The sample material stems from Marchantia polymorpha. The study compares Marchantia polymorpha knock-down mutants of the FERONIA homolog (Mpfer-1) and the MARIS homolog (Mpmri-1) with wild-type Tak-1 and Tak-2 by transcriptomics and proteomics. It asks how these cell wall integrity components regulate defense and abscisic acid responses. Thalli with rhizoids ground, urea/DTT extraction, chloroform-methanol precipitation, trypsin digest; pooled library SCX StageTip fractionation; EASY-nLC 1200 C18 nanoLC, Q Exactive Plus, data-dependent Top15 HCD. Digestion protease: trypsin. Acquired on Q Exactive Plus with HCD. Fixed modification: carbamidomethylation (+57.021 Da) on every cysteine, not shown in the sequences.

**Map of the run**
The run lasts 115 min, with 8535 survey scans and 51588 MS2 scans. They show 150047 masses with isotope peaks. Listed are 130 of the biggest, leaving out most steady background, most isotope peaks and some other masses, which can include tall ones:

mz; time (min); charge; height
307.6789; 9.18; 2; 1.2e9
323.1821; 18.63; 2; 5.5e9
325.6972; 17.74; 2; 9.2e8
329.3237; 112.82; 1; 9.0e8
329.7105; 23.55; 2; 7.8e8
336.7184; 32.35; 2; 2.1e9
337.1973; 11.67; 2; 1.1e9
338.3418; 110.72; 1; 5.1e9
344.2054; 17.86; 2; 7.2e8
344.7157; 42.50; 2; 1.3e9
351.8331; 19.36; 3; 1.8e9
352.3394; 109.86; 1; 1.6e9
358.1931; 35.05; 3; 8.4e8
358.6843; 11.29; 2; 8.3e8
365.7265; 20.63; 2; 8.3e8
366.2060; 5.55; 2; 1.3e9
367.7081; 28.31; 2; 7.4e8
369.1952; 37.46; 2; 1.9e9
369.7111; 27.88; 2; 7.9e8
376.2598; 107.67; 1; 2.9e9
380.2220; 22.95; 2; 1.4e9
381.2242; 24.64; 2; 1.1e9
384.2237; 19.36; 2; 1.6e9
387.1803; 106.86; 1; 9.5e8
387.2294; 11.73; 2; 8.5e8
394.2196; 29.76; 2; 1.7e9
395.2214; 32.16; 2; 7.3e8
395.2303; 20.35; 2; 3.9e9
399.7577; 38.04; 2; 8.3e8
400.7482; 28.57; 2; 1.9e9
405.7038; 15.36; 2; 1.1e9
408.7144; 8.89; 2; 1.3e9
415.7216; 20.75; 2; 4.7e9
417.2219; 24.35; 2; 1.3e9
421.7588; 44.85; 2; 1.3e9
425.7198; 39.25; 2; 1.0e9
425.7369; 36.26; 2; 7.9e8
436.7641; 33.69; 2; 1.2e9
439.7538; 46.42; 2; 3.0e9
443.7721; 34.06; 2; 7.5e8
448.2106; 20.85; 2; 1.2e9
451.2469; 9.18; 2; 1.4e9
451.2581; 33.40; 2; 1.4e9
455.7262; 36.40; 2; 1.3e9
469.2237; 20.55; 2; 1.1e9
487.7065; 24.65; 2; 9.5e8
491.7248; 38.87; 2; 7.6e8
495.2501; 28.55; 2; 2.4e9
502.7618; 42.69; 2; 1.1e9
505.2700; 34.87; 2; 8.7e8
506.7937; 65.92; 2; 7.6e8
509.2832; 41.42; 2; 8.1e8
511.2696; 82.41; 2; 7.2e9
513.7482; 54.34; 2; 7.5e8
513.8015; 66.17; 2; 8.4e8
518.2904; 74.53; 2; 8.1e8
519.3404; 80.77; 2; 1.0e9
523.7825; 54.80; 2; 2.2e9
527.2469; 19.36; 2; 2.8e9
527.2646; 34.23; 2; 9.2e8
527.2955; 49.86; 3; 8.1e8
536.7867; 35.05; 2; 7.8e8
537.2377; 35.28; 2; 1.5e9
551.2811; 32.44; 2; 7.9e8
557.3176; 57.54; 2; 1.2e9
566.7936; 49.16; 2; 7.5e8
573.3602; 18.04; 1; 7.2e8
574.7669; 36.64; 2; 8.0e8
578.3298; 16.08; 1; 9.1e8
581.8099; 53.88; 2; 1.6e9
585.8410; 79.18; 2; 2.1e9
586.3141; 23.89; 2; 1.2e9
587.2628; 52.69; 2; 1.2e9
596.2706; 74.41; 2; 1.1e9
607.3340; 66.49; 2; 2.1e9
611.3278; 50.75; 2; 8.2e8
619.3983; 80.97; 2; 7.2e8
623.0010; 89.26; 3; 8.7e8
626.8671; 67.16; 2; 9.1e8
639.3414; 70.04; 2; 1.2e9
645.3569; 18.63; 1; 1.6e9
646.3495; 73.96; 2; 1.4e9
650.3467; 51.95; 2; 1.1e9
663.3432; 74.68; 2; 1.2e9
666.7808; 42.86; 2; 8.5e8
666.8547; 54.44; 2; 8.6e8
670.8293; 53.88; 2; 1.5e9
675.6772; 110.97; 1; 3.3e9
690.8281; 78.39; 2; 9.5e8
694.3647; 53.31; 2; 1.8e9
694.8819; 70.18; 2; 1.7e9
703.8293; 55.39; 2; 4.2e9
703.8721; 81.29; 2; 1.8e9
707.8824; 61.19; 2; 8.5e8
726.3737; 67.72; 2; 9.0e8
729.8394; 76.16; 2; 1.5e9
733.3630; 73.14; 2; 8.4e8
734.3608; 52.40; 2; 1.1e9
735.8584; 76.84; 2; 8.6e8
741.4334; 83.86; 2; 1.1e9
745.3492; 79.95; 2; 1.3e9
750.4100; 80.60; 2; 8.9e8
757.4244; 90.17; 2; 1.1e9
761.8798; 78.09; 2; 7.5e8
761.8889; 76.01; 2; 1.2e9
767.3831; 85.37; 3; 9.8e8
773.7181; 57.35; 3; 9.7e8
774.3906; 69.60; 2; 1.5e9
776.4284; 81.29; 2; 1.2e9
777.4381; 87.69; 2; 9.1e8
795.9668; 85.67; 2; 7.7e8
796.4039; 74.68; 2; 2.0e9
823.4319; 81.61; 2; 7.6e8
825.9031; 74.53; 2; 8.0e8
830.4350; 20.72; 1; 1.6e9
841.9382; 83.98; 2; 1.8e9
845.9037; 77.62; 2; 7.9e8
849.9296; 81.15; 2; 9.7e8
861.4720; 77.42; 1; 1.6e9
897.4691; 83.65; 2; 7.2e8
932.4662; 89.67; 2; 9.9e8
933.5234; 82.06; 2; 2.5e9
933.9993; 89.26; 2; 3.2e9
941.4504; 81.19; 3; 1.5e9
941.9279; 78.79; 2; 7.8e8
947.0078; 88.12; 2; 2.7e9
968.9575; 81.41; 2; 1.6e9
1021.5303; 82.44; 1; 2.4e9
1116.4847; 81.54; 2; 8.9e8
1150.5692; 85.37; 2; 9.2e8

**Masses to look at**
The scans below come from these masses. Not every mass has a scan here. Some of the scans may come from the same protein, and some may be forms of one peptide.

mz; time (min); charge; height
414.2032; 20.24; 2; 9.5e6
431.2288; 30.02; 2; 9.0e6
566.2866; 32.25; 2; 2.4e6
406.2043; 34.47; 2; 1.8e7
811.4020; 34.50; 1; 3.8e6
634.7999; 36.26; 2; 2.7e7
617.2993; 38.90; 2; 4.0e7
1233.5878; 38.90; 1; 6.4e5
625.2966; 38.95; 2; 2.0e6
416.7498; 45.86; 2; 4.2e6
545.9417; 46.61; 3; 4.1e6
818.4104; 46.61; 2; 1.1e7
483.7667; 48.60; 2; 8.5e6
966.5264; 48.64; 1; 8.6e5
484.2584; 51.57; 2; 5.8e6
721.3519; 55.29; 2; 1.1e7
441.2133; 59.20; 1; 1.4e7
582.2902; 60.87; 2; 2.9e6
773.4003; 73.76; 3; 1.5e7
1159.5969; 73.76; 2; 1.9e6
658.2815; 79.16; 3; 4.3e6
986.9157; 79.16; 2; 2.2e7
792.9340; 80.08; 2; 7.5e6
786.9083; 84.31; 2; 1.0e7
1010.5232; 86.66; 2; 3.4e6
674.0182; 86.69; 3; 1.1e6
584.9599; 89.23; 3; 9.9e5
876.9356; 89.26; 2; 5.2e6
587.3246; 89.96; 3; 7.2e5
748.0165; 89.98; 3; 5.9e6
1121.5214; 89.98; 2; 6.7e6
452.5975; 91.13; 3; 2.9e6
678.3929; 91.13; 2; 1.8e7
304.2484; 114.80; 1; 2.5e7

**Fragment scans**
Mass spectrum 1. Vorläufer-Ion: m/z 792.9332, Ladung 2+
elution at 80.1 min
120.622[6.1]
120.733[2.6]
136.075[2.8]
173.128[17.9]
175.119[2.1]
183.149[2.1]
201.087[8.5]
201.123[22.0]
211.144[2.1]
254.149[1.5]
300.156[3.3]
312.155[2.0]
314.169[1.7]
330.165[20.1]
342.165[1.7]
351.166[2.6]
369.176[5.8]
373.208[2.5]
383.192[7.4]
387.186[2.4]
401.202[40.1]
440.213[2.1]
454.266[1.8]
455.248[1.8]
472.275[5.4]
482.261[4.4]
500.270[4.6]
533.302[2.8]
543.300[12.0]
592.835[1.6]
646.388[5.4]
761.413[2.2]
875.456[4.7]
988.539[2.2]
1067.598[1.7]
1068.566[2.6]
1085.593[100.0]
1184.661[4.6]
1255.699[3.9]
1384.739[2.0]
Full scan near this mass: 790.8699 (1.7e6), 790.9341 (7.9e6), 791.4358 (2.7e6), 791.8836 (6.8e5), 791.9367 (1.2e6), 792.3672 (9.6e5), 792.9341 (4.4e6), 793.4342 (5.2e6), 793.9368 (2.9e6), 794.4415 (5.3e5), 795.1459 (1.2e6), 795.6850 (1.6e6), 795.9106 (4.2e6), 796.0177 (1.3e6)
Match: SIEAVPLNDISTVAR (0.99)
From: Small-subunit processome Utp12 domain-containing protein (AXG93_773s1370, A0A176W9Y4)
Explained peaks: y10 at 1085.593, b4 at 401.202, b2 at 201.123, b3 at 330.165, a2 at 173.128, y10 2+ at 543.300, int EA at 201.087, b4-H2O at 383.192, y6 at 646.388, a5 at 472.275, y8 at 875.456, b5 at 500.270, y11 at 1184.661, b5-H2O at 482.261, y12 at 1255.699, int EAV at 300.156, y5 at 533.302, y10-NH3 at 1068.566, a4 at 373.208, y9 at 988.539, y7 at 761.413, int PL-CO at 183.149, y1 at 175.119, int PLND at 440.213, int PL at 211.144, b3-H2O at 312.155, y13 at 1384.739, int IEA at 314.169, y11 2+ at 592.835

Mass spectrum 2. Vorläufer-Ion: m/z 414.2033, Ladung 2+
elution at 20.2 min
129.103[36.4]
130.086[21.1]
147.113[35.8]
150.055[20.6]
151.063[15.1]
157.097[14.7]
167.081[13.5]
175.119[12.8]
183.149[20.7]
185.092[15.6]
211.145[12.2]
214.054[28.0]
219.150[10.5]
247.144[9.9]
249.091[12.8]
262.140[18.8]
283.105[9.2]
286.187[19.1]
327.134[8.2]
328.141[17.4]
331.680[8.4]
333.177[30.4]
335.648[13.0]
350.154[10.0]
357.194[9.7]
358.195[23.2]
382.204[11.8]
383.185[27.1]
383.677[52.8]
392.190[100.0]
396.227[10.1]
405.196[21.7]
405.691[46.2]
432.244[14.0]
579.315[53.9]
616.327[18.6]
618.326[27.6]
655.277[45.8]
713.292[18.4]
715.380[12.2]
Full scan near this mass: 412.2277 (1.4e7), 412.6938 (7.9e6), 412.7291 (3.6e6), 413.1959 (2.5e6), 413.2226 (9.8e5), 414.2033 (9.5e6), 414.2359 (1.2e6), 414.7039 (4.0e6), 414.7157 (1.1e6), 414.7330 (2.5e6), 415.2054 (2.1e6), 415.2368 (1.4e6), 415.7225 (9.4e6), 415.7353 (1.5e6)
Match: TM[+15.9949]FVADK (0.99)
From: Aminotransferase class I/classII large domain-containing protein (Mp_5g21220, A0AAF6BKP3)
Explained peaks: y5 at 579.315, precursor-NH3 2+ at 405.691, y1-H2O at 129.103, y1 at 147.113, y3 at 333.177, precursor-H2O 2+ at 405.196, y1-NH3 at 130.086, y2 at 262.140, b2-CH4SO at 185.092, y4 at 432.244, b2 at 249.091, precursor-CH4SO 2+ at 382.204

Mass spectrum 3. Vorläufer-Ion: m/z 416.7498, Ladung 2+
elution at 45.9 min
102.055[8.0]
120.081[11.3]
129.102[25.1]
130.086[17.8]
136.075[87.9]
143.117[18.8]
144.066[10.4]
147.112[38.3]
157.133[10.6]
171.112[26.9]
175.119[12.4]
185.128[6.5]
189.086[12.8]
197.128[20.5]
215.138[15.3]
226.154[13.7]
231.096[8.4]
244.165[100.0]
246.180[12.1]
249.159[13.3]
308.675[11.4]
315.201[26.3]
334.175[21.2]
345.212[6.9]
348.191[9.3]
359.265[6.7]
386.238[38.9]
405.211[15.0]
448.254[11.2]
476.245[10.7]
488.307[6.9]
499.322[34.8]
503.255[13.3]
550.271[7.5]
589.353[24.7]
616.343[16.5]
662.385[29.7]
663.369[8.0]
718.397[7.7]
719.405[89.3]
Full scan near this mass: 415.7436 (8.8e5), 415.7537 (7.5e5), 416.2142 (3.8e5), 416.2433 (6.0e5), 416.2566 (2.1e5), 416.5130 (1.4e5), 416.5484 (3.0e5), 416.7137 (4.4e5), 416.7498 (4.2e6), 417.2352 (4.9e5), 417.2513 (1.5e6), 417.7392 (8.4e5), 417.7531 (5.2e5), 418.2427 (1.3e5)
Match: LGYLAAPK (0.99)
From: Aminotransferase class I/classII large domain-containing protein (Mp_5g21220, A0AAF6BKP3)
Explained peaks: y2 at 244.165, y7 at 719.405, immonium Y at 136.075, y4 at 386.238, y1 at 147.112, y5 at 499.322, y6 at 662.385, b2 at 171.112, y3 at 315.201, y1-H2O at 129.102, b3 at 334.175, a2 at 143.117, y1-NH3 at 130.086, int GYLA at 405.211, y2-H2O at 226.154, int LA-CO at 157.133, int YLA at 348.191, int LA at 185.128

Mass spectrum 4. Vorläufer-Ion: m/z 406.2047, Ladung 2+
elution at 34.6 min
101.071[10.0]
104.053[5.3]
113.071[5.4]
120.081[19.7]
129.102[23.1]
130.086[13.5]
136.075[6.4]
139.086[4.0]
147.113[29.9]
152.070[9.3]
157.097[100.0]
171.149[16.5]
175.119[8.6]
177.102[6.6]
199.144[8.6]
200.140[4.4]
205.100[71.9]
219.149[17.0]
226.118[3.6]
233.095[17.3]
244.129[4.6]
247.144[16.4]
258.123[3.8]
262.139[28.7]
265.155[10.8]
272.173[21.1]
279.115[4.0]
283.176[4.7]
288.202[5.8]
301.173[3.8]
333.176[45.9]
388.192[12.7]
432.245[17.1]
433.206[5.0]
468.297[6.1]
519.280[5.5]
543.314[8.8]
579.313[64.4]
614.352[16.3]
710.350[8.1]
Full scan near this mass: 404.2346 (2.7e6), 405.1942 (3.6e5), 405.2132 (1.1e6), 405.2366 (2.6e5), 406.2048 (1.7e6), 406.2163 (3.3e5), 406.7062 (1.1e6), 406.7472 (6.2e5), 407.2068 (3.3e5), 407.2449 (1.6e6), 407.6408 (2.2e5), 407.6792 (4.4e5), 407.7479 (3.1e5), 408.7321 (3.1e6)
Compared with scan 2, the neutral mass is about 16.00 Da lighter. Recurring here: that scan's y1, y2, y3, y4 and y5. Shifted by that mass: that scan's b2 to 233.095.
Match: TMFVADK (0.99)
From: Aminotransferase class I/classII large domain-containing protein (Mp_5g21220, A0AAF6BKP3)
Explained peaks: a2 at 205.100, y5 at 579.313, y3 at 333.176, y1 at 147.113, y2 at 262.139, y1-H2O at 129.102, immonium F at 120.081, b2 at 233.095, y4 at 432.245, int FV-CO at 219.149, int FV at 247.144, y1-NH3 at 130.086, y6 at 710.350, immonium M at 104.053, int FVAD at 433.206, y2-H2O at 244.129, int MF at 279.115

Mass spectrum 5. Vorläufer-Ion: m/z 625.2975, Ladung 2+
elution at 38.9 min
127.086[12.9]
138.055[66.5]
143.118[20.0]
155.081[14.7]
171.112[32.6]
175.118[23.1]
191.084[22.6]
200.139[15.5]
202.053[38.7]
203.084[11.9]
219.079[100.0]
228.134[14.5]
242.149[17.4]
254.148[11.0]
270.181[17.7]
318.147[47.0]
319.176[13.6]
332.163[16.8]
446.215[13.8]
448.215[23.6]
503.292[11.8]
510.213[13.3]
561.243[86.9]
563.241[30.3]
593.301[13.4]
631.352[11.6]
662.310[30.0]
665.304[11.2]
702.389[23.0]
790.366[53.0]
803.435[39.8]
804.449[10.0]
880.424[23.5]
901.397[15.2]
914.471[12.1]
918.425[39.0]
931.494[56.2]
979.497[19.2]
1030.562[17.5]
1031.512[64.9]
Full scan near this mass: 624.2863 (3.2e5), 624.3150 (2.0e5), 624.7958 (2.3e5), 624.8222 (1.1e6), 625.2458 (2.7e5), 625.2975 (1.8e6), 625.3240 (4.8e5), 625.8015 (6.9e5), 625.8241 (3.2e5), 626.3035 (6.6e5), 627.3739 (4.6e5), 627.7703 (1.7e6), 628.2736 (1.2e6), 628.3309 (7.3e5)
Match: AM[+15.9949]LQQVDEGSR (0.99)
From: Uncharacterized protein (AXG93_399s1250, A0A176WL04)
Explained peaks: b2 at 219.079, y9 at 1031.512, y7 at 790.366, y8 at 918.425, y5 at 563.241, y6 at 662.310, y4 at 448.215, y1 at 175.118, a2 at 191.084, b3 at 332.163, y8-NH3 at 901.397, b2-CH4SO at 155.081
Likely also present: M[+15.9949]AVQTAQTGGLR, 2+, precursor 624.82. Ions: b3 at 318.147, y5 at 503.292, y6 at 631.352, y7 at 702.389, y8 at 803.435, y9 at 931.494, y10 at 1030.562

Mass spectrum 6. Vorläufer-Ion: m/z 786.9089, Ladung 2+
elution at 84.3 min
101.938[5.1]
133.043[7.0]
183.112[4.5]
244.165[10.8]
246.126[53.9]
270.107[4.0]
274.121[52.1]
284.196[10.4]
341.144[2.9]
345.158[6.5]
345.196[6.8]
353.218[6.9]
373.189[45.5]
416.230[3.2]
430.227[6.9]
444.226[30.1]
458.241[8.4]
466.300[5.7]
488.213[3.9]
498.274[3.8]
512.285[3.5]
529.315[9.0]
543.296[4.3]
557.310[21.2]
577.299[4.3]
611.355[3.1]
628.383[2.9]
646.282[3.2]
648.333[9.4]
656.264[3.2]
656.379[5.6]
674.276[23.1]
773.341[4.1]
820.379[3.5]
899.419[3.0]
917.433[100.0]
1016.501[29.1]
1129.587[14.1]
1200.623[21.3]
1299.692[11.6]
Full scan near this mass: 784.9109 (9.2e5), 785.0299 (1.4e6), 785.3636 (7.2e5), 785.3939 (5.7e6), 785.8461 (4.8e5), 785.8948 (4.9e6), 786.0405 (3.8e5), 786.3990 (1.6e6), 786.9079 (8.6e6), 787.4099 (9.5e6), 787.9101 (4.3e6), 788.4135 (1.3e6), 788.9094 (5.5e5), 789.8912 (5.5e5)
Match: CLVALVPGDAFGEPK (0.99)
From: Aminotransferase class I/classII large domain-containing protein (Mp_5g21220, A0AAF6BKP3)
Explained peaks: y9 at 917.433, a2 at 246.126, b2 at 274.121, b3 at 373.189, b4 at 444.226, y10 at 1016.501, b5 at 557.310, y11 at 1129.587, y13 at 1299.692, y2 at 244.165, int LVA at 284.196, y6 at 648.333, a5 at 529.315, a1 at 133.043, y4 at 430.227, a3 at 345.196, b6 at 656.379, y5 at 577.299, int PGD at 270.107, int PGDAF at 488.213, y8 at 820.379, a4 at 416.230, y9-H2O at 899.419, a6 at 628.383, int PGDA at 341.144

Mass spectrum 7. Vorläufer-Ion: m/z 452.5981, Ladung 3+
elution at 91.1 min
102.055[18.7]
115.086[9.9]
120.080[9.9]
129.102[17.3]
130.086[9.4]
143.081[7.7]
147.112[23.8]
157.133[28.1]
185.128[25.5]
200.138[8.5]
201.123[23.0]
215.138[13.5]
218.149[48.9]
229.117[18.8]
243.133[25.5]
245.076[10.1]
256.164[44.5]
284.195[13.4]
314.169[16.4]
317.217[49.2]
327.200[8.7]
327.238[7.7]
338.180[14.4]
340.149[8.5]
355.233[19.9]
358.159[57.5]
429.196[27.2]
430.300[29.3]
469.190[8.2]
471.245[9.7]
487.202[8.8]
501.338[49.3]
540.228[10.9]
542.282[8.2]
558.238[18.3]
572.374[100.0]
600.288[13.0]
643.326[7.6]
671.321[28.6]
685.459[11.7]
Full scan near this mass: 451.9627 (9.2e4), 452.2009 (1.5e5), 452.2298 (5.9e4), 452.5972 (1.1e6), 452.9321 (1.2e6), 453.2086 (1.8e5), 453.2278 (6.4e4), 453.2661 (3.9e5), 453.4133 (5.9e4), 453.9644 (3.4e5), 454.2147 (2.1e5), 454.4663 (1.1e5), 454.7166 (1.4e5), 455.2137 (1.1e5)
Match: LEDLEAIAAIVAK (0.99)
From: Aminotransferase class I/classII large domain-containing protein (Mp_5g21220, A0AAF6BKP3)
Explained peaks: y6 at 572.374, b3 at 358.159, y5 at 501.338, y3 at 317.217, y2 at 218.149, int AIA at 256.164, y4 at 430.300, b6 at 671.321, int AI-CO at 157.133, int DLEA at 429.196, int AI at 185.128, b2 at 243.133, y1 at 147.112, y2-NH3 at 201.123, int AAIV at 355.233, int DL at 229.117, immonium E at 102.055, y1-H2O at 129.102, int LEA at 314.169, a2 at 215.138, int AIV at 284.195, b5 at 600.288, y7 at 685.459, int ED at 245.076, int AA-CO at 115.086, b4 at 471.245, y1-NH3 at 130.086, int EDLE at 487.202, int AIAA at 327.200, y2-H2O at 200.138, b3-H2O at 340.149, int AA at 143.081, a6 at 643.326

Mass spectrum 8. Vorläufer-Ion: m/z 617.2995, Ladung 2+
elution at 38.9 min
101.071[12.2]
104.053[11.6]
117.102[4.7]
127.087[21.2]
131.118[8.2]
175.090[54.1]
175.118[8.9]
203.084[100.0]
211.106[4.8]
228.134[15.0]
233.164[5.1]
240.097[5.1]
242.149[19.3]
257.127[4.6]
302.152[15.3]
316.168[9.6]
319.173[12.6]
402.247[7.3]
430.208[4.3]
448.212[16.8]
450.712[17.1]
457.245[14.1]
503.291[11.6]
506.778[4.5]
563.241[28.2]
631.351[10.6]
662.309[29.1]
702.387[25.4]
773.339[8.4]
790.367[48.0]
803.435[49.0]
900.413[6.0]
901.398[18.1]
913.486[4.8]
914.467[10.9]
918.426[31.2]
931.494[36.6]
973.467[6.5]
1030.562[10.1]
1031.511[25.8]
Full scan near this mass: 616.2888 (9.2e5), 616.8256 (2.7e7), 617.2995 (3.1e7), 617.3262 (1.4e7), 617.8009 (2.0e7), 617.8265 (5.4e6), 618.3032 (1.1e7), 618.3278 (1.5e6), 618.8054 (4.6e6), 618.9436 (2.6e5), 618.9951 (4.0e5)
Relative to scan 5, the neutral mass is about 16.00 Da lighter. Recurring here: scan 5's y1, y4, y5, y6, y7, y8 and y9. Shifted by that mass: scan 5's b2 to 203.084, b3 to 316.168.
Match: AMLQQVDEGSR (0.99)
From: Uncharacterized protein (AXG93_399s1250, A0A176WL04)
Explained peaks: b2 at 203.084, a2 at 175.090, y7 at 790.367, y8 at 918.426, y6 at 662.309, y5 at 563.241, y9 at 1031.511, int LQ at 242.149, y8-NH3 at 901.398, y8-H2O 2+ at 450.712, y4 at 448.212, int QV at 228.134, y3 at 319.173, immonium Q at 101.071, immonium M at 104.053, b3 at 316.168, y1 at 175.118, y7-NH3 at 773.339, y8-H2O at 900.413, y4-H2O at 430.208
Likely also present: MAVQTAQTGGLR, 2+, precursor 616.82. Ions: b3 at 302.152, y4 at 402.247, y5 at 503.291, y6 at 631.351, y7 at 702.387, y8 at 803.435, y9 at 931.494, y10 at 1030.562

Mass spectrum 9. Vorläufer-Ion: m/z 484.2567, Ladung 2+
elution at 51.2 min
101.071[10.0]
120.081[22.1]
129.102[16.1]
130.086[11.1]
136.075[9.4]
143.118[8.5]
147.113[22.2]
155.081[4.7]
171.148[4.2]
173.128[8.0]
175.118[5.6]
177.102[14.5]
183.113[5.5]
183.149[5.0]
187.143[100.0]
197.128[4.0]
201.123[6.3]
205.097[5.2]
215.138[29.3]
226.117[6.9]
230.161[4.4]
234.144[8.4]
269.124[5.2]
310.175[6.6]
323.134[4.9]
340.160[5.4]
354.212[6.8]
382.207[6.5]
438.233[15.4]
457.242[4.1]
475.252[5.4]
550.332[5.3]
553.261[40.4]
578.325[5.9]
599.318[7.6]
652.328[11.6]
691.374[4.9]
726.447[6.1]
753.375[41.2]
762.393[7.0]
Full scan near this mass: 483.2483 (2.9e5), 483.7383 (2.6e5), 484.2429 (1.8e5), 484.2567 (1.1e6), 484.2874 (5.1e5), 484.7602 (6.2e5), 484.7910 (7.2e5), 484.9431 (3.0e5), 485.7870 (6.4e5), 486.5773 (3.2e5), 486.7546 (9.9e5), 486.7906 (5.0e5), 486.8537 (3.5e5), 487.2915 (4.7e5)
Match: TLTVN[+0.9840]GFSK (0.99)
From: Aminotransferase class I/classII large domain-containing protein (Mp_5g21220, A0AAF6BKP3)
Explained peaks: a2 at 187.143, y7 at 753.375, y5 at 553.261, b2 at 215.138, y1 at 147.113, immonium F at 120.081, y1-H2O at 129.102, y4 at 438.233, int GF-CO at 177.102, y6 at 652.328, y1-NH3 at 130.086, y2 at 234.144, int TV-CO at 173.128, int TV at 201.123, int TV-H2O at 183.113, precursor-H2O 2+ at 475.252, int GF at 205.097, b2-H2O at 197.128

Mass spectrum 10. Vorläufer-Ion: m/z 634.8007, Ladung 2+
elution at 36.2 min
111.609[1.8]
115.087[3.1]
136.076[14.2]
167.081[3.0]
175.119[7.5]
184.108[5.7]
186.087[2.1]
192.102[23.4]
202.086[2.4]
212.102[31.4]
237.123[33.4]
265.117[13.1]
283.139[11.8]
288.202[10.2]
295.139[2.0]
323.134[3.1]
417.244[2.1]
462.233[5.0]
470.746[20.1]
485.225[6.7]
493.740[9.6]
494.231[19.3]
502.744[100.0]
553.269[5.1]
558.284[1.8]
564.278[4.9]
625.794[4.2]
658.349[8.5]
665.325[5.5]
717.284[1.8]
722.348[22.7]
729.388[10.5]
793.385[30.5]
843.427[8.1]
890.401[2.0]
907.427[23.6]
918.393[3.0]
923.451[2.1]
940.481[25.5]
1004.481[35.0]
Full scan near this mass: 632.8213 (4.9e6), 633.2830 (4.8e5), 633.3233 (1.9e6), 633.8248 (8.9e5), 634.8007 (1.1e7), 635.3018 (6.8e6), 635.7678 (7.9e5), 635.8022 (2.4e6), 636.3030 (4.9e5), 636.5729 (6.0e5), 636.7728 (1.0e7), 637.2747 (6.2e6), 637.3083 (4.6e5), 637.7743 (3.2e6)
Match: YTPNAGTM[+15.9949]ELR (0.99)
From: Aminotransferase class I/classII large domain-containing protein (Mp_5g21220, A0AAF6BKP3)
Explained peaks: y9 2+ at 502.744, y9 at 1004.481, a2 at 237.123, int PN at 212.102, y7 at 793.385, y9-CH4SO at 940.481, y8 at 907.427, y6 at 722.348, y9-CH4SO 2+ at 470.746, y9-NH3 2+ at 494.231, immonium Y at 136.076, b2 at 265.117, int PNA at 283.139, y7-CH4SO at 729.388, y2 at 288.202, y9-H2O 2+ at 493.740, y6-CH4SO at 658.349, y8-CH4SO at 843.427, y1 at 175.119, int PN-CO at 184.108, y5 at 665.325, y10 2+ at 553.269, y4 at 564.278, precursor-H2O 2+ at 625.794, y3 at 417.244, int NA at 186.087, y8-NH3 at 890.401

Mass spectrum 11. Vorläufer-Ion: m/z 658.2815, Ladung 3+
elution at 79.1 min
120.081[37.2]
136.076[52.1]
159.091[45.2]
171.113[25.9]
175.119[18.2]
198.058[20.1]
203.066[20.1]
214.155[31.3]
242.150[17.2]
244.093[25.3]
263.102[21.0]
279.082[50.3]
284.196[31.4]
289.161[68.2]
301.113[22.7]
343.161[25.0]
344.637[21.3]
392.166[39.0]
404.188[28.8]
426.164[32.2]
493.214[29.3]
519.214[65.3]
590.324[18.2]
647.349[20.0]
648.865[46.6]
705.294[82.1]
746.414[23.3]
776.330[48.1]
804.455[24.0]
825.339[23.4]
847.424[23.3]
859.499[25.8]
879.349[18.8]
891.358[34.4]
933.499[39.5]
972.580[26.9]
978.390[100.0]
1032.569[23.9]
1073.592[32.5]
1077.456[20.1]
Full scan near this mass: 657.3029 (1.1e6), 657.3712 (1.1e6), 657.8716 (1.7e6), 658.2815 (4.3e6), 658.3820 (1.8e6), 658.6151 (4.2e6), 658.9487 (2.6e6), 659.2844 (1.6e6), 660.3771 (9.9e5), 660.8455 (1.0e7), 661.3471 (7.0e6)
Match: FDYVANDAVSDAWDDNR (0.99)
From: Uncharacterized protein (AXG93_399s1250, A0A176WL04)
Explained peaks: y8 at 978.390, y5 at 705.294, y2 at 289.161, y4 at 519.214, immonium Y at 136.076, y6 at 776.330, immonium W at 159.091, immonium F at 120.081, y7 at 891.358, b3 at 426.164, y3 at 404.188, int VA at 171.113, b7 at 825.339, int AND at 301.113, y5-NH3 2+ at 344.637, b2 at 263.102, y9 at 1077.456, int SD at 203.066, b8-NH3 at 879.349, y1 at 175.119

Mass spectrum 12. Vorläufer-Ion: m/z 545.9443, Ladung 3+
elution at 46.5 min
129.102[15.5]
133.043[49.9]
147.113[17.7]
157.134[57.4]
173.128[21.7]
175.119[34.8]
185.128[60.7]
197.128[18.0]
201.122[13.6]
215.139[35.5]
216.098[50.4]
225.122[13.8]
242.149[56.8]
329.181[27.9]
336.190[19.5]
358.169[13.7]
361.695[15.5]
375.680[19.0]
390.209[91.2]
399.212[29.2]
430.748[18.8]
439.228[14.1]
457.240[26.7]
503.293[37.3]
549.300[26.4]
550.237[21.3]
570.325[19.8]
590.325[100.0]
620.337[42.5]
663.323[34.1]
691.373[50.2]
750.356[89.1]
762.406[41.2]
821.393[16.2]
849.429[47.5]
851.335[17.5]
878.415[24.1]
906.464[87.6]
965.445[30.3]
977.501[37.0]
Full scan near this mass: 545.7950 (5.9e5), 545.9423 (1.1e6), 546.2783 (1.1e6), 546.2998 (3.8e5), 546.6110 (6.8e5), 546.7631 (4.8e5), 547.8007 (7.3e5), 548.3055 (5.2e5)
Match: IQSQITSGACSISQR (0.99)
From: Aminotransferase class I/classII large domain-containing protein (Mp_5g21220, A0AAF6BKP3)
Explained peaks: y5 at 590.325, y3 at 390.209, y6 at 750.356, b2 at 242.149, int QS at 216.098, immonium C(cam) at 133.043, y4 at 503.293, int IT at 215.139, y1 at 175.119, y9 at 965.445, b3 at 329.181, b4 at 457.240, y8 at 878.415, int SI-CO at 173.128, b5 at 570.325, y6 2+ at 375.680, int IT-H2O at 197.128, y7 at 821.393, b4-H2O at 439.228, b2-NH3 at 225.122, int SI at 201.122
Likely also present: IAGSAAATATTR, 2+, precursor 545.80. Ions: b2 at 185.128, y5 at 549.300, y6 at 620.337, y7 at 691.373, y8 at 762.406, y10 at 906.464, y11 at 977.501

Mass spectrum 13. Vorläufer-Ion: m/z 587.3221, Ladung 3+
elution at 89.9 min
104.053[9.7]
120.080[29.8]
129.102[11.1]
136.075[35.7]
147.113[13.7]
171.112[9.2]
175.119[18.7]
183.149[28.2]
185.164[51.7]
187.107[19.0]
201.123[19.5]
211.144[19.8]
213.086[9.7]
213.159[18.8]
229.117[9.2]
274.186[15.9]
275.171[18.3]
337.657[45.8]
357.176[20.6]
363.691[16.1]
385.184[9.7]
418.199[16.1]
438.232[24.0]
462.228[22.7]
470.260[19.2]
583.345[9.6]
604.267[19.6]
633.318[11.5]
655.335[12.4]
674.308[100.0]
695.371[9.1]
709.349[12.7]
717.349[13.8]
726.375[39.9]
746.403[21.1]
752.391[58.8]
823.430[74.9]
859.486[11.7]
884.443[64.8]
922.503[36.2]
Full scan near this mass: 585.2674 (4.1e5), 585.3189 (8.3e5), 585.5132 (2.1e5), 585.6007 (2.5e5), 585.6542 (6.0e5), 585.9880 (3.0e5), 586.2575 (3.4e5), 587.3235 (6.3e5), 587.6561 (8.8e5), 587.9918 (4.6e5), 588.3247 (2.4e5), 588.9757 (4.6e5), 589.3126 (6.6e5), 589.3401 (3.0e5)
Match: unidentified
Some peaks fit a peptide that may have been co-isolated: VIEAGANALVAGSAVYGAK, 3+, precursor 587.66. Ions: y1 at 147.113, b2 at 213.159, y3 at 275.171, y4 at 438.232, b5 at 470.260, y7 at 695.371, b8 at 726.375, y8 at 752.391, y9 at 823.430, y10 at 922.503

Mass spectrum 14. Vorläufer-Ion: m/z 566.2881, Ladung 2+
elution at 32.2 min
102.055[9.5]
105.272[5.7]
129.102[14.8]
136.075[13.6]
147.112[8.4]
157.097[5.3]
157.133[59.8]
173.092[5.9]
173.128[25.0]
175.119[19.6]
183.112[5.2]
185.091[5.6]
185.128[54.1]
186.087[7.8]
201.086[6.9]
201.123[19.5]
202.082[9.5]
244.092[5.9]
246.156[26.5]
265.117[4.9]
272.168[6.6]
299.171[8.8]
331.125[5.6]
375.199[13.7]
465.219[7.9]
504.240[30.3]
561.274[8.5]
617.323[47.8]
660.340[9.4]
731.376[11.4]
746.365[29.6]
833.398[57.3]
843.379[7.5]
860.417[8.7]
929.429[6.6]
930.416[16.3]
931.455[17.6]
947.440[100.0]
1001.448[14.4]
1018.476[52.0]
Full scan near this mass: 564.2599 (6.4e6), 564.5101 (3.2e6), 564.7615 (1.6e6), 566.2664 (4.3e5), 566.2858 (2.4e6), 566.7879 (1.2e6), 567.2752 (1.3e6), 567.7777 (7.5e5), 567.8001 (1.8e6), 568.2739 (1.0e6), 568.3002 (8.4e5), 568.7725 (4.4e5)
Match: IANSELEEAR (0.99)
From: XS domain-containing protein (AXG93_436s1370, A0A176VES8)
Explained peaks: y8 at 947.440, a2 at 157.133, y7 at 833.398, b2 at 185.128, y9 at 1018.476, y5 at 617.323, y4 at 504.240, y6 at 746.365, y2 at 246.156, y1 at 175.119, y8-NH3 at 930.416, y9-NH3 at 1001.448, y3 at 375.199, immonium E at 102.055, int NS at 202.082, b3 at 299.171, y8-H2O 2+ at 465.219, int AN at 186.087, int EA at 201.086, y8-H2O at 929.429, int EA-CO at 173.092, int NSE at 331.125

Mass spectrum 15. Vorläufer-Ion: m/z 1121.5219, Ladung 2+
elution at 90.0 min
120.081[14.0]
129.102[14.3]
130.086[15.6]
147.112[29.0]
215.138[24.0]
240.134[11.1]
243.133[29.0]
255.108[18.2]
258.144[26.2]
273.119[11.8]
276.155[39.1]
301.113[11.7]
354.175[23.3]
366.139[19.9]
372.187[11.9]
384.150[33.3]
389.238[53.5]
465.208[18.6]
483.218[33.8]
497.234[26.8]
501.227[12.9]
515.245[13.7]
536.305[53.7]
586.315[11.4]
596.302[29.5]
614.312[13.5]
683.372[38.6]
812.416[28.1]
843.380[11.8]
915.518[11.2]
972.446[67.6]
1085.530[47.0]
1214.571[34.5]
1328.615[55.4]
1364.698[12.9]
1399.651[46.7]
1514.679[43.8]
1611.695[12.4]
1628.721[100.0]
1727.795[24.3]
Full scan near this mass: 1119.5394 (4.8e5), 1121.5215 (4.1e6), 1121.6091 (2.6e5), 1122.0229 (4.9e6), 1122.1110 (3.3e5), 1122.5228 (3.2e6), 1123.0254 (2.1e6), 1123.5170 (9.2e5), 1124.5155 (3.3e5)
Match: IEGGGTVNDANELCEFFLEK (0.99)
From: Aminotransferase class I/classII large domain-containing protein (Mp_5g21220, A0AAF6BKP3)
Explained peaks: y13 at 1628.721, y7 at 972.446, y10 at 1328.615, y4 at 536.305, y3 at 389.238, y8 at 1085.530, y11 at 1399.651, y12 at 1514.679, y2 at 276.155, y5 at 683.372, y9 at 1214.571, b7-H2O at 596.302, b2 at 243.133, y1 at 147.112, y6 at 812.416, b6-H2O at 497.234, y2-H2O at 258.144, y14 at 1727.795, a2 at 215.138, y1-NH3 at 130.086, y1-H2O at 129.102, immonium F at 120.081, b6 at 515.245, b7 at 614.312, y13-NH3 at 1611.695, int GTVN at 372.187, b9 at 843.380, int GGGT at 273.119, int NDA at 301.113, a7 at 586.315

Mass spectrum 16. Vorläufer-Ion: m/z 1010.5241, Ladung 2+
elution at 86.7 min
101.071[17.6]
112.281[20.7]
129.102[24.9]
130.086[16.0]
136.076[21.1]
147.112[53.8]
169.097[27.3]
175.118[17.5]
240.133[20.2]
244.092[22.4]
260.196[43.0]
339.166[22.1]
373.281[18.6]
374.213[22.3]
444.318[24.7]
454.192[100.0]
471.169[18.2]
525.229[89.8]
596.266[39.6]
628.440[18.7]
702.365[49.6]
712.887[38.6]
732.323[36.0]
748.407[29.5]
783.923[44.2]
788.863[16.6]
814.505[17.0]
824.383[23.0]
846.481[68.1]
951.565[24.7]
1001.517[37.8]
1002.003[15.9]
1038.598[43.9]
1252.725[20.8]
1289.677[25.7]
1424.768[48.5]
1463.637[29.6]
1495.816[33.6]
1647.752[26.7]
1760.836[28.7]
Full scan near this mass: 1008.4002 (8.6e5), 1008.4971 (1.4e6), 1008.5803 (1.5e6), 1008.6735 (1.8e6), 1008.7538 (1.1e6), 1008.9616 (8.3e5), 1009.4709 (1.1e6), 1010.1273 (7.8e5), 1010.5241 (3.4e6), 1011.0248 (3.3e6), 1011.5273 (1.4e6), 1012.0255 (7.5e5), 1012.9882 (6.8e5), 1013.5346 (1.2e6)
Match: [-17.0265]-QVQDAAGDTLSHADALALIK (0.99)
From: Uncharacterized protein (AXG93_399s1250, A0A176WL04)
Explained peaks: b4 at 454.192, b5 at 525.229, y1 at 147.112, y14 at 1424.768, y16 2+ at 783.923, y10 at 1038.598, y2 at 260.196, b6 at 596.266, y14 2+ at 712.887, precursor-H2O 2+ at 1001.517, b15 2+ at 732.323, y15 at 1495.816, b15 at 1463.637, y15 2+ at 748.407, b18 at 1760.836, b17 at 1647.752, y1-H2O at 129.102, y4 at 444.318, y9 at 951.565, b17 2+ at 824.383, int QD at 244.092, b3 at 339.166, y12 at 1252.725, y6 at 628.440, y3 at 373.281, immonium Q at 101.071, y8 at 814.505, b16 2+ at 788.863, y1-NH3 at 130.086, precursor-NH3 2+ at 1002.003

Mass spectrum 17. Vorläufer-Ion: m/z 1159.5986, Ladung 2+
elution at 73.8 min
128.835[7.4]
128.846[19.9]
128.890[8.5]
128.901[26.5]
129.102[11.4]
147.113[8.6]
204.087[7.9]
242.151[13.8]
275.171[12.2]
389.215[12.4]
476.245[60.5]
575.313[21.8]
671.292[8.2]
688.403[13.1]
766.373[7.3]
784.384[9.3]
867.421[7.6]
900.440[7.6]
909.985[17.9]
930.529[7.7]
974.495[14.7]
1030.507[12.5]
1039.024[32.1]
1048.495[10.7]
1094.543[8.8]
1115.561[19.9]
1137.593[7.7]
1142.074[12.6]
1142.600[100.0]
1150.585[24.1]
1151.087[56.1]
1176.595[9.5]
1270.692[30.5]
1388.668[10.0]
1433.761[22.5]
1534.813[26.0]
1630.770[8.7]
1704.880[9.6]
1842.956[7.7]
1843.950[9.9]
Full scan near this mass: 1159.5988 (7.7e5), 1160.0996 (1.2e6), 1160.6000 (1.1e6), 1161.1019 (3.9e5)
Match: LQEENGLTYKPDEILVSNGAK (0.99)
From: Aminotransferase class I/classII large domain-containing protein (Mp_5g21220, A0AAF6BKP3)
Explained peaks: y11 at 1142.600, y5 at 476.245, precursor-NH3 2+ at 1151.087, y19 2+ at 1039.024, y12 at 1270.692, y14 at 1534.813, precursor-H2O 2+ at 1150.585, y13 at 1433.761, y6 at 575.313, y17 2+ at 909.985, y18 2+ at 974.495, b2 at 242.151, y7 at 688.403, y19-NH3 2+ at 1030.507, y4 at 389.215, y3 at 275.171, y1-H2O at 129.102, b9 at 1048.495, b12 at 1388.668, b16 M+1 at 1843.950, b10 at 1176.595, b7 at 784.384, y20-NH3 2+ at 1094.543, b14 at 1630.770, y1 at 147.113, b6 at 671.292, b16 at 1842.956, y9 at 930.529, b8-H2O at 867.421, b7-H2O at 766.373

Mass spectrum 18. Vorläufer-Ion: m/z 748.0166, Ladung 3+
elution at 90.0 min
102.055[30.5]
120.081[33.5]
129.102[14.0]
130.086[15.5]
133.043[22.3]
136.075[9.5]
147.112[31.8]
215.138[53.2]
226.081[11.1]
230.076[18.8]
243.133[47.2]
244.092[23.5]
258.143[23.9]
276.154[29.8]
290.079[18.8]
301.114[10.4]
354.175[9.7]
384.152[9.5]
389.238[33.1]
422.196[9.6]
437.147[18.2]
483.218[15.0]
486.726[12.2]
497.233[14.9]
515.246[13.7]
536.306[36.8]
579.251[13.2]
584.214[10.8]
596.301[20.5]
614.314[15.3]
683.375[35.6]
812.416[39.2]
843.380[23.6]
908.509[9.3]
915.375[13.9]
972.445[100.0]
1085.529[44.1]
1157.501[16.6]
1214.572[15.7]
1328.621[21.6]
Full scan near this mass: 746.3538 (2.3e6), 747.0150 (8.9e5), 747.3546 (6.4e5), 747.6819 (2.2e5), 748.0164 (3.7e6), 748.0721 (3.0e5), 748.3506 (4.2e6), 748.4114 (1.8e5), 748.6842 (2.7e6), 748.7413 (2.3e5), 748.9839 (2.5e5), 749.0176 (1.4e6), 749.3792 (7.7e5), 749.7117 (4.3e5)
The same neutral mass as scan 15, in a different charge state and at about the same time. Shared peaks include scan 15's y3, y4, y5, y6, y7, y8, y9 and y10.
Match: IEGGGTVNDANELCEFFLEK (0.99)
From: Aminotransferase class I/classII large domain-containing protein (Mp_5g21220, A0AAF6BKP3)
Explained peaks: y7 at 972.445, a2 at 215.138, b2 at 243.133, y8 at 1085.529, y6 at 812.416, y4 at 536.306, y5 at 683.375, immonium F at 120.081, y3 at 389.238, y1 at 147.112, immonium E at 102.055, y2 at 276.154, y2-H2O at 258.143, b9 at 843.380, int NE at 244.092, immonium C(cam) at 133.043, y10 at 1328.621, b7-H2O at 596.301, int ND at 230.076, int CE at 290.079, int CEF at 437.147, b12 at 1157.501, y9 at 1214.572, y1-NH3 at 130.086, b7 at 614.314, b6-H2O at 497.233, y1-H2O at 129.102, b6 at 515.246, y7 2+ at 486.726, int NE-H2O at 226.081, int CEFF at 584.214, int NDA at 301.114

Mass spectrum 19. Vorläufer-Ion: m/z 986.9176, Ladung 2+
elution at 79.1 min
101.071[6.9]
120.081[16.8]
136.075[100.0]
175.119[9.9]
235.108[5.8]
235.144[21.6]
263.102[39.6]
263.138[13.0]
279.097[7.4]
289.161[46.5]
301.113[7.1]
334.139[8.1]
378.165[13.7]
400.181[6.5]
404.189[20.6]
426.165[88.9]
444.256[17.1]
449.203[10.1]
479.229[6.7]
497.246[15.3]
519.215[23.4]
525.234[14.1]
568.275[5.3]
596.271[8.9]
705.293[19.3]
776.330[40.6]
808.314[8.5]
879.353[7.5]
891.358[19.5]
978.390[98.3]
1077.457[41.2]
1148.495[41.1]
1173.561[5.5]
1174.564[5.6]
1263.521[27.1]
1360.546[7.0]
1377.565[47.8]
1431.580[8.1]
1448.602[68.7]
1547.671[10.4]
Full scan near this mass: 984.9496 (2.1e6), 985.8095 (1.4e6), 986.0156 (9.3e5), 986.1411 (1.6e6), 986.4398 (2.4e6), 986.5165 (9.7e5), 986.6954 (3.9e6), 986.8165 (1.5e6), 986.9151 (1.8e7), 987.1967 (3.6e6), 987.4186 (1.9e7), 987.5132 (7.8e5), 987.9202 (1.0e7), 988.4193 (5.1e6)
Same neutral mass as scan 11, at another charge and at about the same time. Shared peaks include scan 11's y2, y3, y4, y5, y6, y7, y8 and y9.
Match: FDYVANDAVSDAWDDNR (0.99)
From: Uncharacterized protein (AXG93_399s1250, A0A176WL04)
Explained peaks: immonium Y at 136.075, y8 at 978.390, b3 at 426.165, y13 at 1448.602, y12 at 1377.565, y2 at 289.161, y9 at 1077.457, y10 at 1148.495, y6 at 776.330, b2 at 263.102, y11 at 1263.521, y4 at 519.215, int YV-CO at 235.144, y3 at 404.189, y7 at 891.358, y5 at 705.293, immonium F at 120.081, b4 at 525.234, int DYV at 378.165, int YV at 263.138, y14 at 1547.671, int DYVA at 449.203, y1 at 175.119, b5 at 596.271, b7-NH3 at 808.314, y13-NH3 at 1431.580, b8-NH3 at 879.353, int DY at 279.097, int AND at 301.113, y12-NH3 at 1360.546, int VAND at 400.181, a2 at 235.108, a5 at 568.275

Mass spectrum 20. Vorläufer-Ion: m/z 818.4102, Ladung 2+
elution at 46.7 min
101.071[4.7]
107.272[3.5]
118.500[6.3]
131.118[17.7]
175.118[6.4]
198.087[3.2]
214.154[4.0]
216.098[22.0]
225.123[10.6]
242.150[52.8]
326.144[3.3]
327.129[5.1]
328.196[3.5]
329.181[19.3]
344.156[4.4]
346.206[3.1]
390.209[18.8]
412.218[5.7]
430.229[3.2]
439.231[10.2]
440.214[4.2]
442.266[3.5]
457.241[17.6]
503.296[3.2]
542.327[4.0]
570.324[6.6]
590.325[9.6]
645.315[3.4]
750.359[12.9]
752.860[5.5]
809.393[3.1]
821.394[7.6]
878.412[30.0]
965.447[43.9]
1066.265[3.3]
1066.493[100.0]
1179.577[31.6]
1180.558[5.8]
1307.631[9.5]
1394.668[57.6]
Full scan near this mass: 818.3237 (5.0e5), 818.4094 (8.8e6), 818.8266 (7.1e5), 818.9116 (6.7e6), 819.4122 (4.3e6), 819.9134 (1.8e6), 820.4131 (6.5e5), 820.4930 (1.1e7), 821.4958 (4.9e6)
Same neutral mass as scan 12, at another charge and at about the same time. Shared peaks include that scan's y1, y3, y4, y5, y6, y7, y8 and y9.
Match: IQSQITSGACSISQR (0.99)
From: Aminotransferase class I/classII large domain-containing protein (Mp_5g21220, A0AAF6BKP3)
Explained peaks: y10 at 1066.493, y13 at 1394.668, b2 at 242.150, y9 at 965.447, y11 at 1179.577, y8 at 878.412, int QS at 216.098, b3 at 329.181, y3 at 390.209, b4 at 457.241, y6 at 750.359, b2-NH3 at 225.123, b4-H2O at 439.231, y5 at 590.325, y12 at 1307.631, y7 at 821.394, b5 at 570.324, y1 at 175.118, y14-H2O 2+ at 752.860, immonium Q at 101.071, int QSQ at 344.156, b4-NH3 at 440.214, a5 at 542.327, a2 at 214.154, y12-H2O 2+ at 645.315, int QSQ-H2O at 326.144, y4 at 503.296, int SQIT at 430.229, int QS-H2O at 198.087

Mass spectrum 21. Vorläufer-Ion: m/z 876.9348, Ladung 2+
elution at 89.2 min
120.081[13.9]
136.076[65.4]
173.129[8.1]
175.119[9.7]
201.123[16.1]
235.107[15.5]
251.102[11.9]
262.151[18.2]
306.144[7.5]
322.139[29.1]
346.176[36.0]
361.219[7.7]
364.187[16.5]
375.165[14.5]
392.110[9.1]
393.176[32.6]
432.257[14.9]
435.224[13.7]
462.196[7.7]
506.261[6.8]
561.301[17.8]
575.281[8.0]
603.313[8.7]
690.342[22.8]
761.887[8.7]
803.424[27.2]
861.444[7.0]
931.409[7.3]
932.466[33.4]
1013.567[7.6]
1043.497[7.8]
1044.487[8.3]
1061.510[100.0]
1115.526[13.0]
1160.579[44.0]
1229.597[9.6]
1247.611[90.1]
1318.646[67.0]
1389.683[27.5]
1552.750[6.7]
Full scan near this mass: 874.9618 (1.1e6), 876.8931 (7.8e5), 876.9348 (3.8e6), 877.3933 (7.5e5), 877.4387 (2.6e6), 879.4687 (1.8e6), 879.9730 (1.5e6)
Match: ISYAASVEELEEAVSR (0.99)
From: Aminotransferase class I/classII large domain-containing protein (Mp_5g21220, A0AAF6BKP3)
Explained peaks: y9 at 1061.510, y11 at 1247.611, y12 at 1318.646, immonium Y at 136.076, y10 at 1160.579, b3-H2O at 346.176, y8 at 932.466, int SYAA at 393.176, int SYA at 322.139, y13 at 1389.683, y7 at 803.424, y6 at 690.342, y2 at 262.151, y5 at 561.301, b3 at 364.187, b2 at 201.123, int YA at 235.107, y4 at 432.257, b4 at 435.224, int SY at 251.102, y1 at 175.119, y11-H2O at 1229.597, y9-NH3 at 1044.487, a2 at 173.129, b6-H2O at 575.281, y9-H2O at 1043.497, y3 at 361.219, int YAA at 306.144, b5 at 506.261, y14 at 1552.750

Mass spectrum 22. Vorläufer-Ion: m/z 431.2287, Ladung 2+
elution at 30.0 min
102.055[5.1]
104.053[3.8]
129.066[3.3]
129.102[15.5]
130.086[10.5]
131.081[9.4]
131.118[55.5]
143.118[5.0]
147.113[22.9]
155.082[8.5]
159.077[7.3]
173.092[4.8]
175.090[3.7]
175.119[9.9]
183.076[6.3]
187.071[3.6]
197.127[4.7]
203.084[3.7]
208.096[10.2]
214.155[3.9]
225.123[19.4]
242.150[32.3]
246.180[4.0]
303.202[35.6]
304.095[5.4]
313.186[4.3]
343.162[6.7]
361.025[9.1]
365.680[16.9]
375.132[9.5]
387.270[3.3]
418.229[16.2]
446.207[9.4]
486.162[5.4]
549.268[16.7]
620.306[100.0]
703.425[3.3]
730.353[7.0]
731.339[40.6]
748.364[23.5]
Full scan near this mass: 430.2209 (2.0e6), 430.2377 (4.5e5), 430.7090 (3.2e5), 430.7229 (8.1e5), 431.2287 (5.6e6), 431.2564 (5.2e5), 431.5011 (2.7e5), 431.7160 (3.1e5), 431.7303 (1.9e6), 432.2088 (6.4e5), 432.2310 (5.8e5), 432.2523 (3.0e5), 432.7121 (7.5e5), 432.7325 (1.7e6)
Match: LQAMDGVK (0.99)
From: Aminotransferase class I/classII large domain-containing protein (Mp_5g21220, A0AAF6BKP3)
Explained peaks: y6 at 620.306, y7-NH3 at 731.339, y3 at 303.202, b2 at 242.150, y7 at 748.364, y1 at 147.113, b2-NH3 at 225.123, y7-H2O 2+ at 365.680, y5 at 549.268, y4 at 418.229, y1-H2O at 129.102, y1-NH3 at 130.086, int AMDG at 375.132, y7-H2O at 730.353, int MDG at 304.095, b3 at 313.186, y2 at 246.180, a2 at 214.155, immonium M at 104.053, int AM-CO at 175.090, int AM at 203.084

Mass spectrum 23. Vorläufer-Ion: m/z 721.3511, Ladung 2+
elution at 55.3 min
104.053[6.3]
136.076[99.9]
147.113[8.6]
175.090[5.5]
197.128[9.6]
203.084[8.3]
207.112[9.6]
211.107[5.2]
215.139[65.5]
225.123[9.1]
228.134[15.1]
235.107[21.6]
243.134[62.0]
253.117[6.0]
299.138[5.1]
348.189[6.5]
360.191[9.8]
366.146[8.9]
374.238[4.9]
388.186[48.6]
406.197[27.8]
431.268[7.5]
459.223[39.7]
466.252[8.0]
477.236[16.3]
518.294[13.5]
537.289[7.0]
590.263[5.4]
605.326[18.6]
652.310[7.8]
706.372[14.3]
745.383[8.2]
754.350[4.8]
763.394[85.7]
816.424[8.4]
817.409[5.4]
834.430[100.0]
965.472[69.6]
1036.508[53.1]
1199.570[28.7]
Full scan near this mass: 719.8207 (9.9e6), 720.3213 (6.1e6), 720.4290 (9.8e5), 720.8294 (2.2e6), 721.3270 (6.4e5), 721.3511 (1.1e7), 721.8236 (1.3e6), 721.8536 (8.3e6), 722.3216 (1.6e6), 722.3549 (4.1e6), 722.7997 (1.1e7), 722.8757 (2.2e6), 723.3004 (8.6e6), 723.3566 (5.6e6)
Match: ELYAMAGTSSGNLK (0.99)
From: Uncharacterized protein (AXG93_399s1250, A0A176WL04)
Explained peaks: y9 at 834.430, immonium Y at 136.076, y8 at 763.394, y10 at 965.472, a2 at 215.139, b2 at 243.134, y11 at 1036.508, b3-H2O at 388.186, b4-H2O at 459.223, y12 at 1199.570, b3 at 406.197, int YA at 235.107, y6 at 605.326, b4 at 477.236, int NL at 228.134, y7 at 706.372, y5 at 518.294, int YA-CO at 207.112, b2-H2O at 225.123, int YAM at 366.146, y1 at 147.113, y9-H2O at 816.424, int AM at 203.084, y8-H2O at 745.383, int LYA at 348.189, immonium M at 104.053, int AM-CO at 175.090, y9-NH3 at 817.409, b5-H2O at 590.263, y3 at 374.238

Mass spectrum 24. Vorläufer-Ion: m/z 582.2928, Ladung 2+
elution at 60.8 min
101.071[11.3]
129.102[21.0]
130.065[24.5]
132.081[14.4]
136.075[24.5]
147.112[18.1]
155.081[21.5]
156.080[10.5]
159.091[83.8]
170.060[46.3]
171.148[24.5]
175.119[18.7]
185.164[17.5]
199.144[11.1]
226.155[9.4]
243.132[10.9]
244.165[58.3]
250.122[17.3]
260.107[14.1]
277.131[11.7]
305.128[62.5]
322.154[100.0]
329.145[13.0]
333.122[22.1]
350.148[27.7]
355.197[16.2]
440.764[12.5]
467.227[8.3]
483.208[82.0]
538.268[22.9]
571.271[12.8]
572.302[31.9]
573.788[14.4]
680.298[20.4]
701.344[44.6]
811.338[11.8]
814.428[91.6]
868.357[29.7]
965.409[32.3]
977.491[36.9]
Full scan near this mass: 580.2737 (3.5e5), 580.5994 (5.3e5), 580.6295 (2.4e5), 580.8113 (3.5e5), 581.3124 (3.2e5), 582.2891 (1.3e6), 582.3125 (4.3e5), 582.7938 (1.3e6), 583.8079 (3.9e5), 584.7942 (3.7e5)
Match: WYLEAQEPK (0.99)
From: Uncharacterized protein (AXG93_399s1250, A0A176WL04)
Explained peaks: a2 at 322.154, y7 at 814.428, immonium W at 159.091, y2 at 244.165, y6 at 701.344, y8 at 977.491, y5 at 572.302, b2 at 350.148, immonium Y at 136.075, y1-H2O at 129.102, y1 at 147.112, y3-H2O at 355.197, int EAQ at 329.145, immonium Q at 101.071, int LE at 243.132, y2-H2O at 226.155
Likely also present: VVPGMGEFGDR, 2+, precursor 582.28. Ions: y1 at 175.119, b2 at 199.144, y6 at 680.298, y7 at 811.338, y8 at 868.357, y9 at 965.409

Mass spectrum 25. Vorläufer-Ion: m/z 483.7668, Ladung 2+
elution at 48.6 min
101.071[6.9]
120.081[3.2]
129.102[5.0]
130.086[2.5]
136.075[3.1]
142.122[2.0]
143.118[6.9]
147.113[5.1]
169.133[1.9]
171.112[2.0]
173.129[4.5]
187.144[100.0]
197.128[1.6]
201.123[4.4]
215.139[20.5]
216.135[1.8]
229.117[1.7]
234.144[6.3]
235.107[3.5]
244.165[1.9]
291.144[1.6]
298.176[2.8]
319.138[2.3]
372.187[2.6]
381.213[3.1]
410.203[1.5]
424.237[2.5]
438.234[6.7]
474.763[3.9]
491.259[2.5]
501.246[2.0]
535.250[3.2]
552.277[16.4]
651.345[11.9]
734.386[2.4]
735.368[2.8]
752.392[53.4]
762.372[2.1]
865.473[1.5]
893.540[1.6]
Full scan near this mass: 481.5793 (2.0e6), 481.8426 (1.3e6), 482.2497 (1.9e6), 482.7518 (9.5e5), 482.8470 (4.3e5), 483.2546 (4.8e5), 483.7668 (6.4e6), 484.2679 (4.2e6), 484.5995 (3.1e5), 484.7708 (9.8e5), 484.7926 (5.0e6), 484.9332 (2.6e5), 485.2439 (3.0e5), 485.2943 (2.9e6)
Compared with scan 9, this peptide measures about 0.98 Da lighter. The peaks in common include that scan's b2, y1, y2 and y4. Shifted by that mass: that scan's y5 to 552.277, y6 to 651.345, y7 to 752.392.
Match: TLTVNGFSK (0.99)
From: Aminotransferase class I/classII large domain-containing protein (Mp_5g21220, A0AAF6BKP3)
Explained peaks: a2 at 187.144, y7 at 752.392, b2 at 215.139, y5 at 552.277, y6 at 651.345, y4 at 438.234, y2 at 234.144, y1 at 147.113, y1-H2O at 129.102, int TV-CO at 173.129, int TV at 201.123, precursor-H2O 2+ at 474.763, int FS at 235.107, immonium F at 120.081, y5-NH3 at 535.250, y3 at 381.213, y7-NH3 at 735.368, b3-H2O at 298.176, int TVNG at 372.187, y8-H2O 2+ at 424.237, y1-NH3 at 130.086, y7-H2O at 734.386, int NGF at 319.138, y2-H2O at 216.135, b2-H2O at 197.128, y8 at 865.473

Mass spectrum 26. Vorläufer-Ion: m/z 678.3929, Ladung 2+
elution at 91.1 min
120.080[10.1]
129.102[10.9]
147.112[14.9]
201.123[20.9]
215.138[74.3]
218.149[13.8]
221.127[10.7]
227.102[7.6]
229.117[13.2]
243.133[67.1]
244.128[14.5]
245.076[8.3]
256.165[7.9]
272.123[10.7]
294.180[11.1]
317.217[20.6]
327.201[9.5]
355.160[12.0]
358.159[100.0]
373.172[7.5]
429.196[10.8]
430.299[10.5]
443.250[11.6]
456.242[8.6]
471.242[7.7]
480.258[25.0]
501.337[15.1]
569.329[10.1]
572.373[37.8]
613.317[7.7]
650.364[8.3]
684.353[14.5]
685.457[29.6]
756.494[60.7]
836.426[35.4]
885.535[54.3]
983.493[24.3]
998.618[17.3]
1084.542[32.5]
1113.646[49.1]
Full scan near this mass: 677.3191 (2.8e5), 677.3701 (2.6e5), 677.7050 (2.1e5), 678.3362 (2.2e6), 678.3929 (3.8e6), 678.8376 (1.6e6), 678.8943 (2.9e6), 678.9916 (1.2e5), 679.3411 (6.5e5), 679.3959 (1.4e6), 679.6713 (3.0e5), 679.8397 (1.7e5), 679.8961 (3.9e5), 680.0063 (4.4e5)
The same neutral mass as scan 7, in a different charge state and at about the same time. Recurring here: scan 7's b4, y1, y2, y3, y4, y5, y6 and y7.
Match: LEDLEAIAAIVAK (0.99)
From: Aminotransferase class I/classII large domain-containing protein (Mp_5g21220, A0AAF6BKP3)
Explained peaks: b3 at 358.159, a2 at 215.138, b2 at 243.133, y8 at 756.494, y9 at 885.535, y11 at 1113.646, y6 at 572.373, y7 at 685.457, y2-NH3 at 201.123, y3 at 317.217, y10 at 998.618, y5 at 501.337, y1 at 147.112, y2 at 218.149, int DL at 229.117, a4 at 443.250, y1-H2O at 129.102, int DLEA at 429.196, y4 at 430.299, int AIAA at 327.201, int ED at 245.076, int AIA at 256.165, b4 at 471.242

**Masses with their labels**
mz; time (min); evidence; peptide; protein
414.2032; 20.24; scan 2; TM[+15.9949]FVADK; Aminotransferase class I/classII large domain-containing protein (A0AAF6BKP3)
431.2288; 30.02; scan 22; LQAMDGVK; Aminotransferase class I/classII large domain-containing protein (A0AAF6BKP3)
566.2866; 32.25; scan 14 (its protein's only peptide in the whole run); IANSELEEAR; XS domain-containing protein (A0A176VES8) (rests on one peptide)
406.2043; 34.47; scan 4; TMFVADK; Aminotransferase class I/classII large domain-containing protein (A0AAF6BKP3)
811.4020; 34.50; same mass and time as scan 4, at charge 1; TMFVADK; Aminotransferase class I/classII large domain-containing protein (A0AAF6BKP3)
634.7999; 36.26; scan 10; YTPNAGTM[+15.9949]ELR; Aminotransferase class I/classII large domain-containing protein (A0AAF6BKP3)
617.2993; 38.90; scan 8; AMLQQVDEGSR; Uncharacterized protein (A0A176WL04)
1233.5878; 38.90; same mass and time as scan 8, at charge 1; AMLQQVDEGSR; Uncharacterized protein (A0A176WL04)
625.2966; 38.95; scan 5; AM[+15.9949]LQQVDEGSR; Uncharacterized protein (A0A176WL04)
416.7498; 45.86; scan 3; LGYLAAPK; Aminotransferase class I/classII large domain-containing protein (A0AAF6BKP3)
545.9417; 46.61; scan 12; IQSQITSGACSISQR; Aminotransferase class I/classII large domain-containing protein (A0AAF6BKP3)
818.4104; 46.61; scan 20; IQSQITSGACSISQR; Aminotransferase class I/classII large domain-containing protein (A0AAF6BKP3)
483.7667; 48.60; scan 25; TLTVNGFSK; Aminotransferase class I/classII large domain-containing protein (A0AAF6BKP3)
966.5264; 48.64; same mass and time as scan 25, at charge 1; TLTVNGFSK; Aminotransferase class I/classII large domain-containing protein (A0AAF6BKP3)
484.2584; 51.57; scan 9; TLTVN[+0.9840]GFSK; Aminotransferase class I/classII large domain-containing protein (A0AAF6BKP3)
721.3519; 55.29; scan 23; ELYAMAGTSSGNLK; Uncharacterized protein (A0A176WL04)
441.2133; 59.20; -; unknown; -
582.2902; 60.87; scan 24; WYLEAQEPK; Uncharacterized protein (A0A176WL04)
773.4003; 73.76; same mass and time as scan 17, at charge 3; LQEENGLTYKPDEILVSNGAK; Aminotransferase class I/classII large domain-containing protein (A0AAF6BKP3)
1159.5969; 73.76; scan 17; LQEENGLTYKPDEILVSNGAK; Aminotransferase class I/classII large domain-containing protein (A0AAF6BKP3)
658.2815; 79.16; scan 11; FDYVANDAVSDAWDDNR; Uncharacterized protein (A0A176WL04)
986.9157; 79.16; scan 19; FDYVANDAVSDAWDDNR; Uncharacterized protein (A0A176WL04)
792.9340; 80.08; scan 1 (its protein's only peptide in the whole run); SIEAVPLNDISTVAR; Small-subunit processome Utp12 domain-containing protein (A0A176W9Y4) (rests on one peptide)
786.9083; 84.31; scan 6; CLVALVPGDAFGEPK; Aminotransferase class I/classII large domain-containing protein (A0AAF6BKP3)
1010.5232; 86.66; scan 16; [-17.0265]-QVQDAAGDTLSHADALALIK; Uncharacterized protein (A0A176WL04)
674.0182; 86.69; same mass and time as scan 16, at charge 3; [-17.0265]-QVQDAAGDTLSHADALALIK; Uncharacterized protein (A0A176WL04)
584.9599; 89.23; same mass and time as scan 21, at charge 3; ISYAASVEELEEAVSR; Aminotransferase class I/classII large domain-containing protein (A0AAF6BKP3)
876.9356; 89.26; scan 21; ISYAASVEELEEAVSR; Aminotransferase class I/classII large domain-containing protein (A0AAF6BKP3)
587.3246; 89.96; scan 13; unknown; -
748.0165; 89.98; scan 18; IEGGGTVNDANELCEFFLEK; Aminotransferase class I/classII large domain-containing protein (A0AAF6BKP3)
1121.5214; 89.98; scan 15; IEGGGTVNDANELCEFFLEK; Aminotransferase class I/classII large domain-containing protein (A0AAF6BKP3)
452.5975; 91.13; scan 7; LEDLEAIAAIVAK; Aminotransferase class I/classII large domain-containing protein (A0AAF6BKP3)
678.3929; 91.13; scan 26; LEDLEAIAAIVAK; Aminotransferase class I/classII large domain-containing protein (A0AAF6BKP3)
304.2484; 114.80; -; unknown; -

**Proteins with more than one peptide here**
- Scans 2, 3, 4, 6, 7, 9, 10, 12, 15, 17, 18, 20, 21, 22, 25 and 26: 11 peptides of Aminotransferase class I/classII large domain-containing protein (Mp_5g21220, A0AAF6BKP3). These scans cover residues 238-244, 286-296, 303-323, 405-417, 452-460, 469-476, 485-499, 533-540, 562-596 and 600-615 of its 633 residues.
- Scans 5, 8, 11, 16, 19, 23 and 24: 5 peptides of Uncharacterized protein (AXG93_399s1250, A0A176WL04). These scans cover residues 2124-2143, 2145-2170, 2197-2210 and 2218-2228 of its 2243 residues.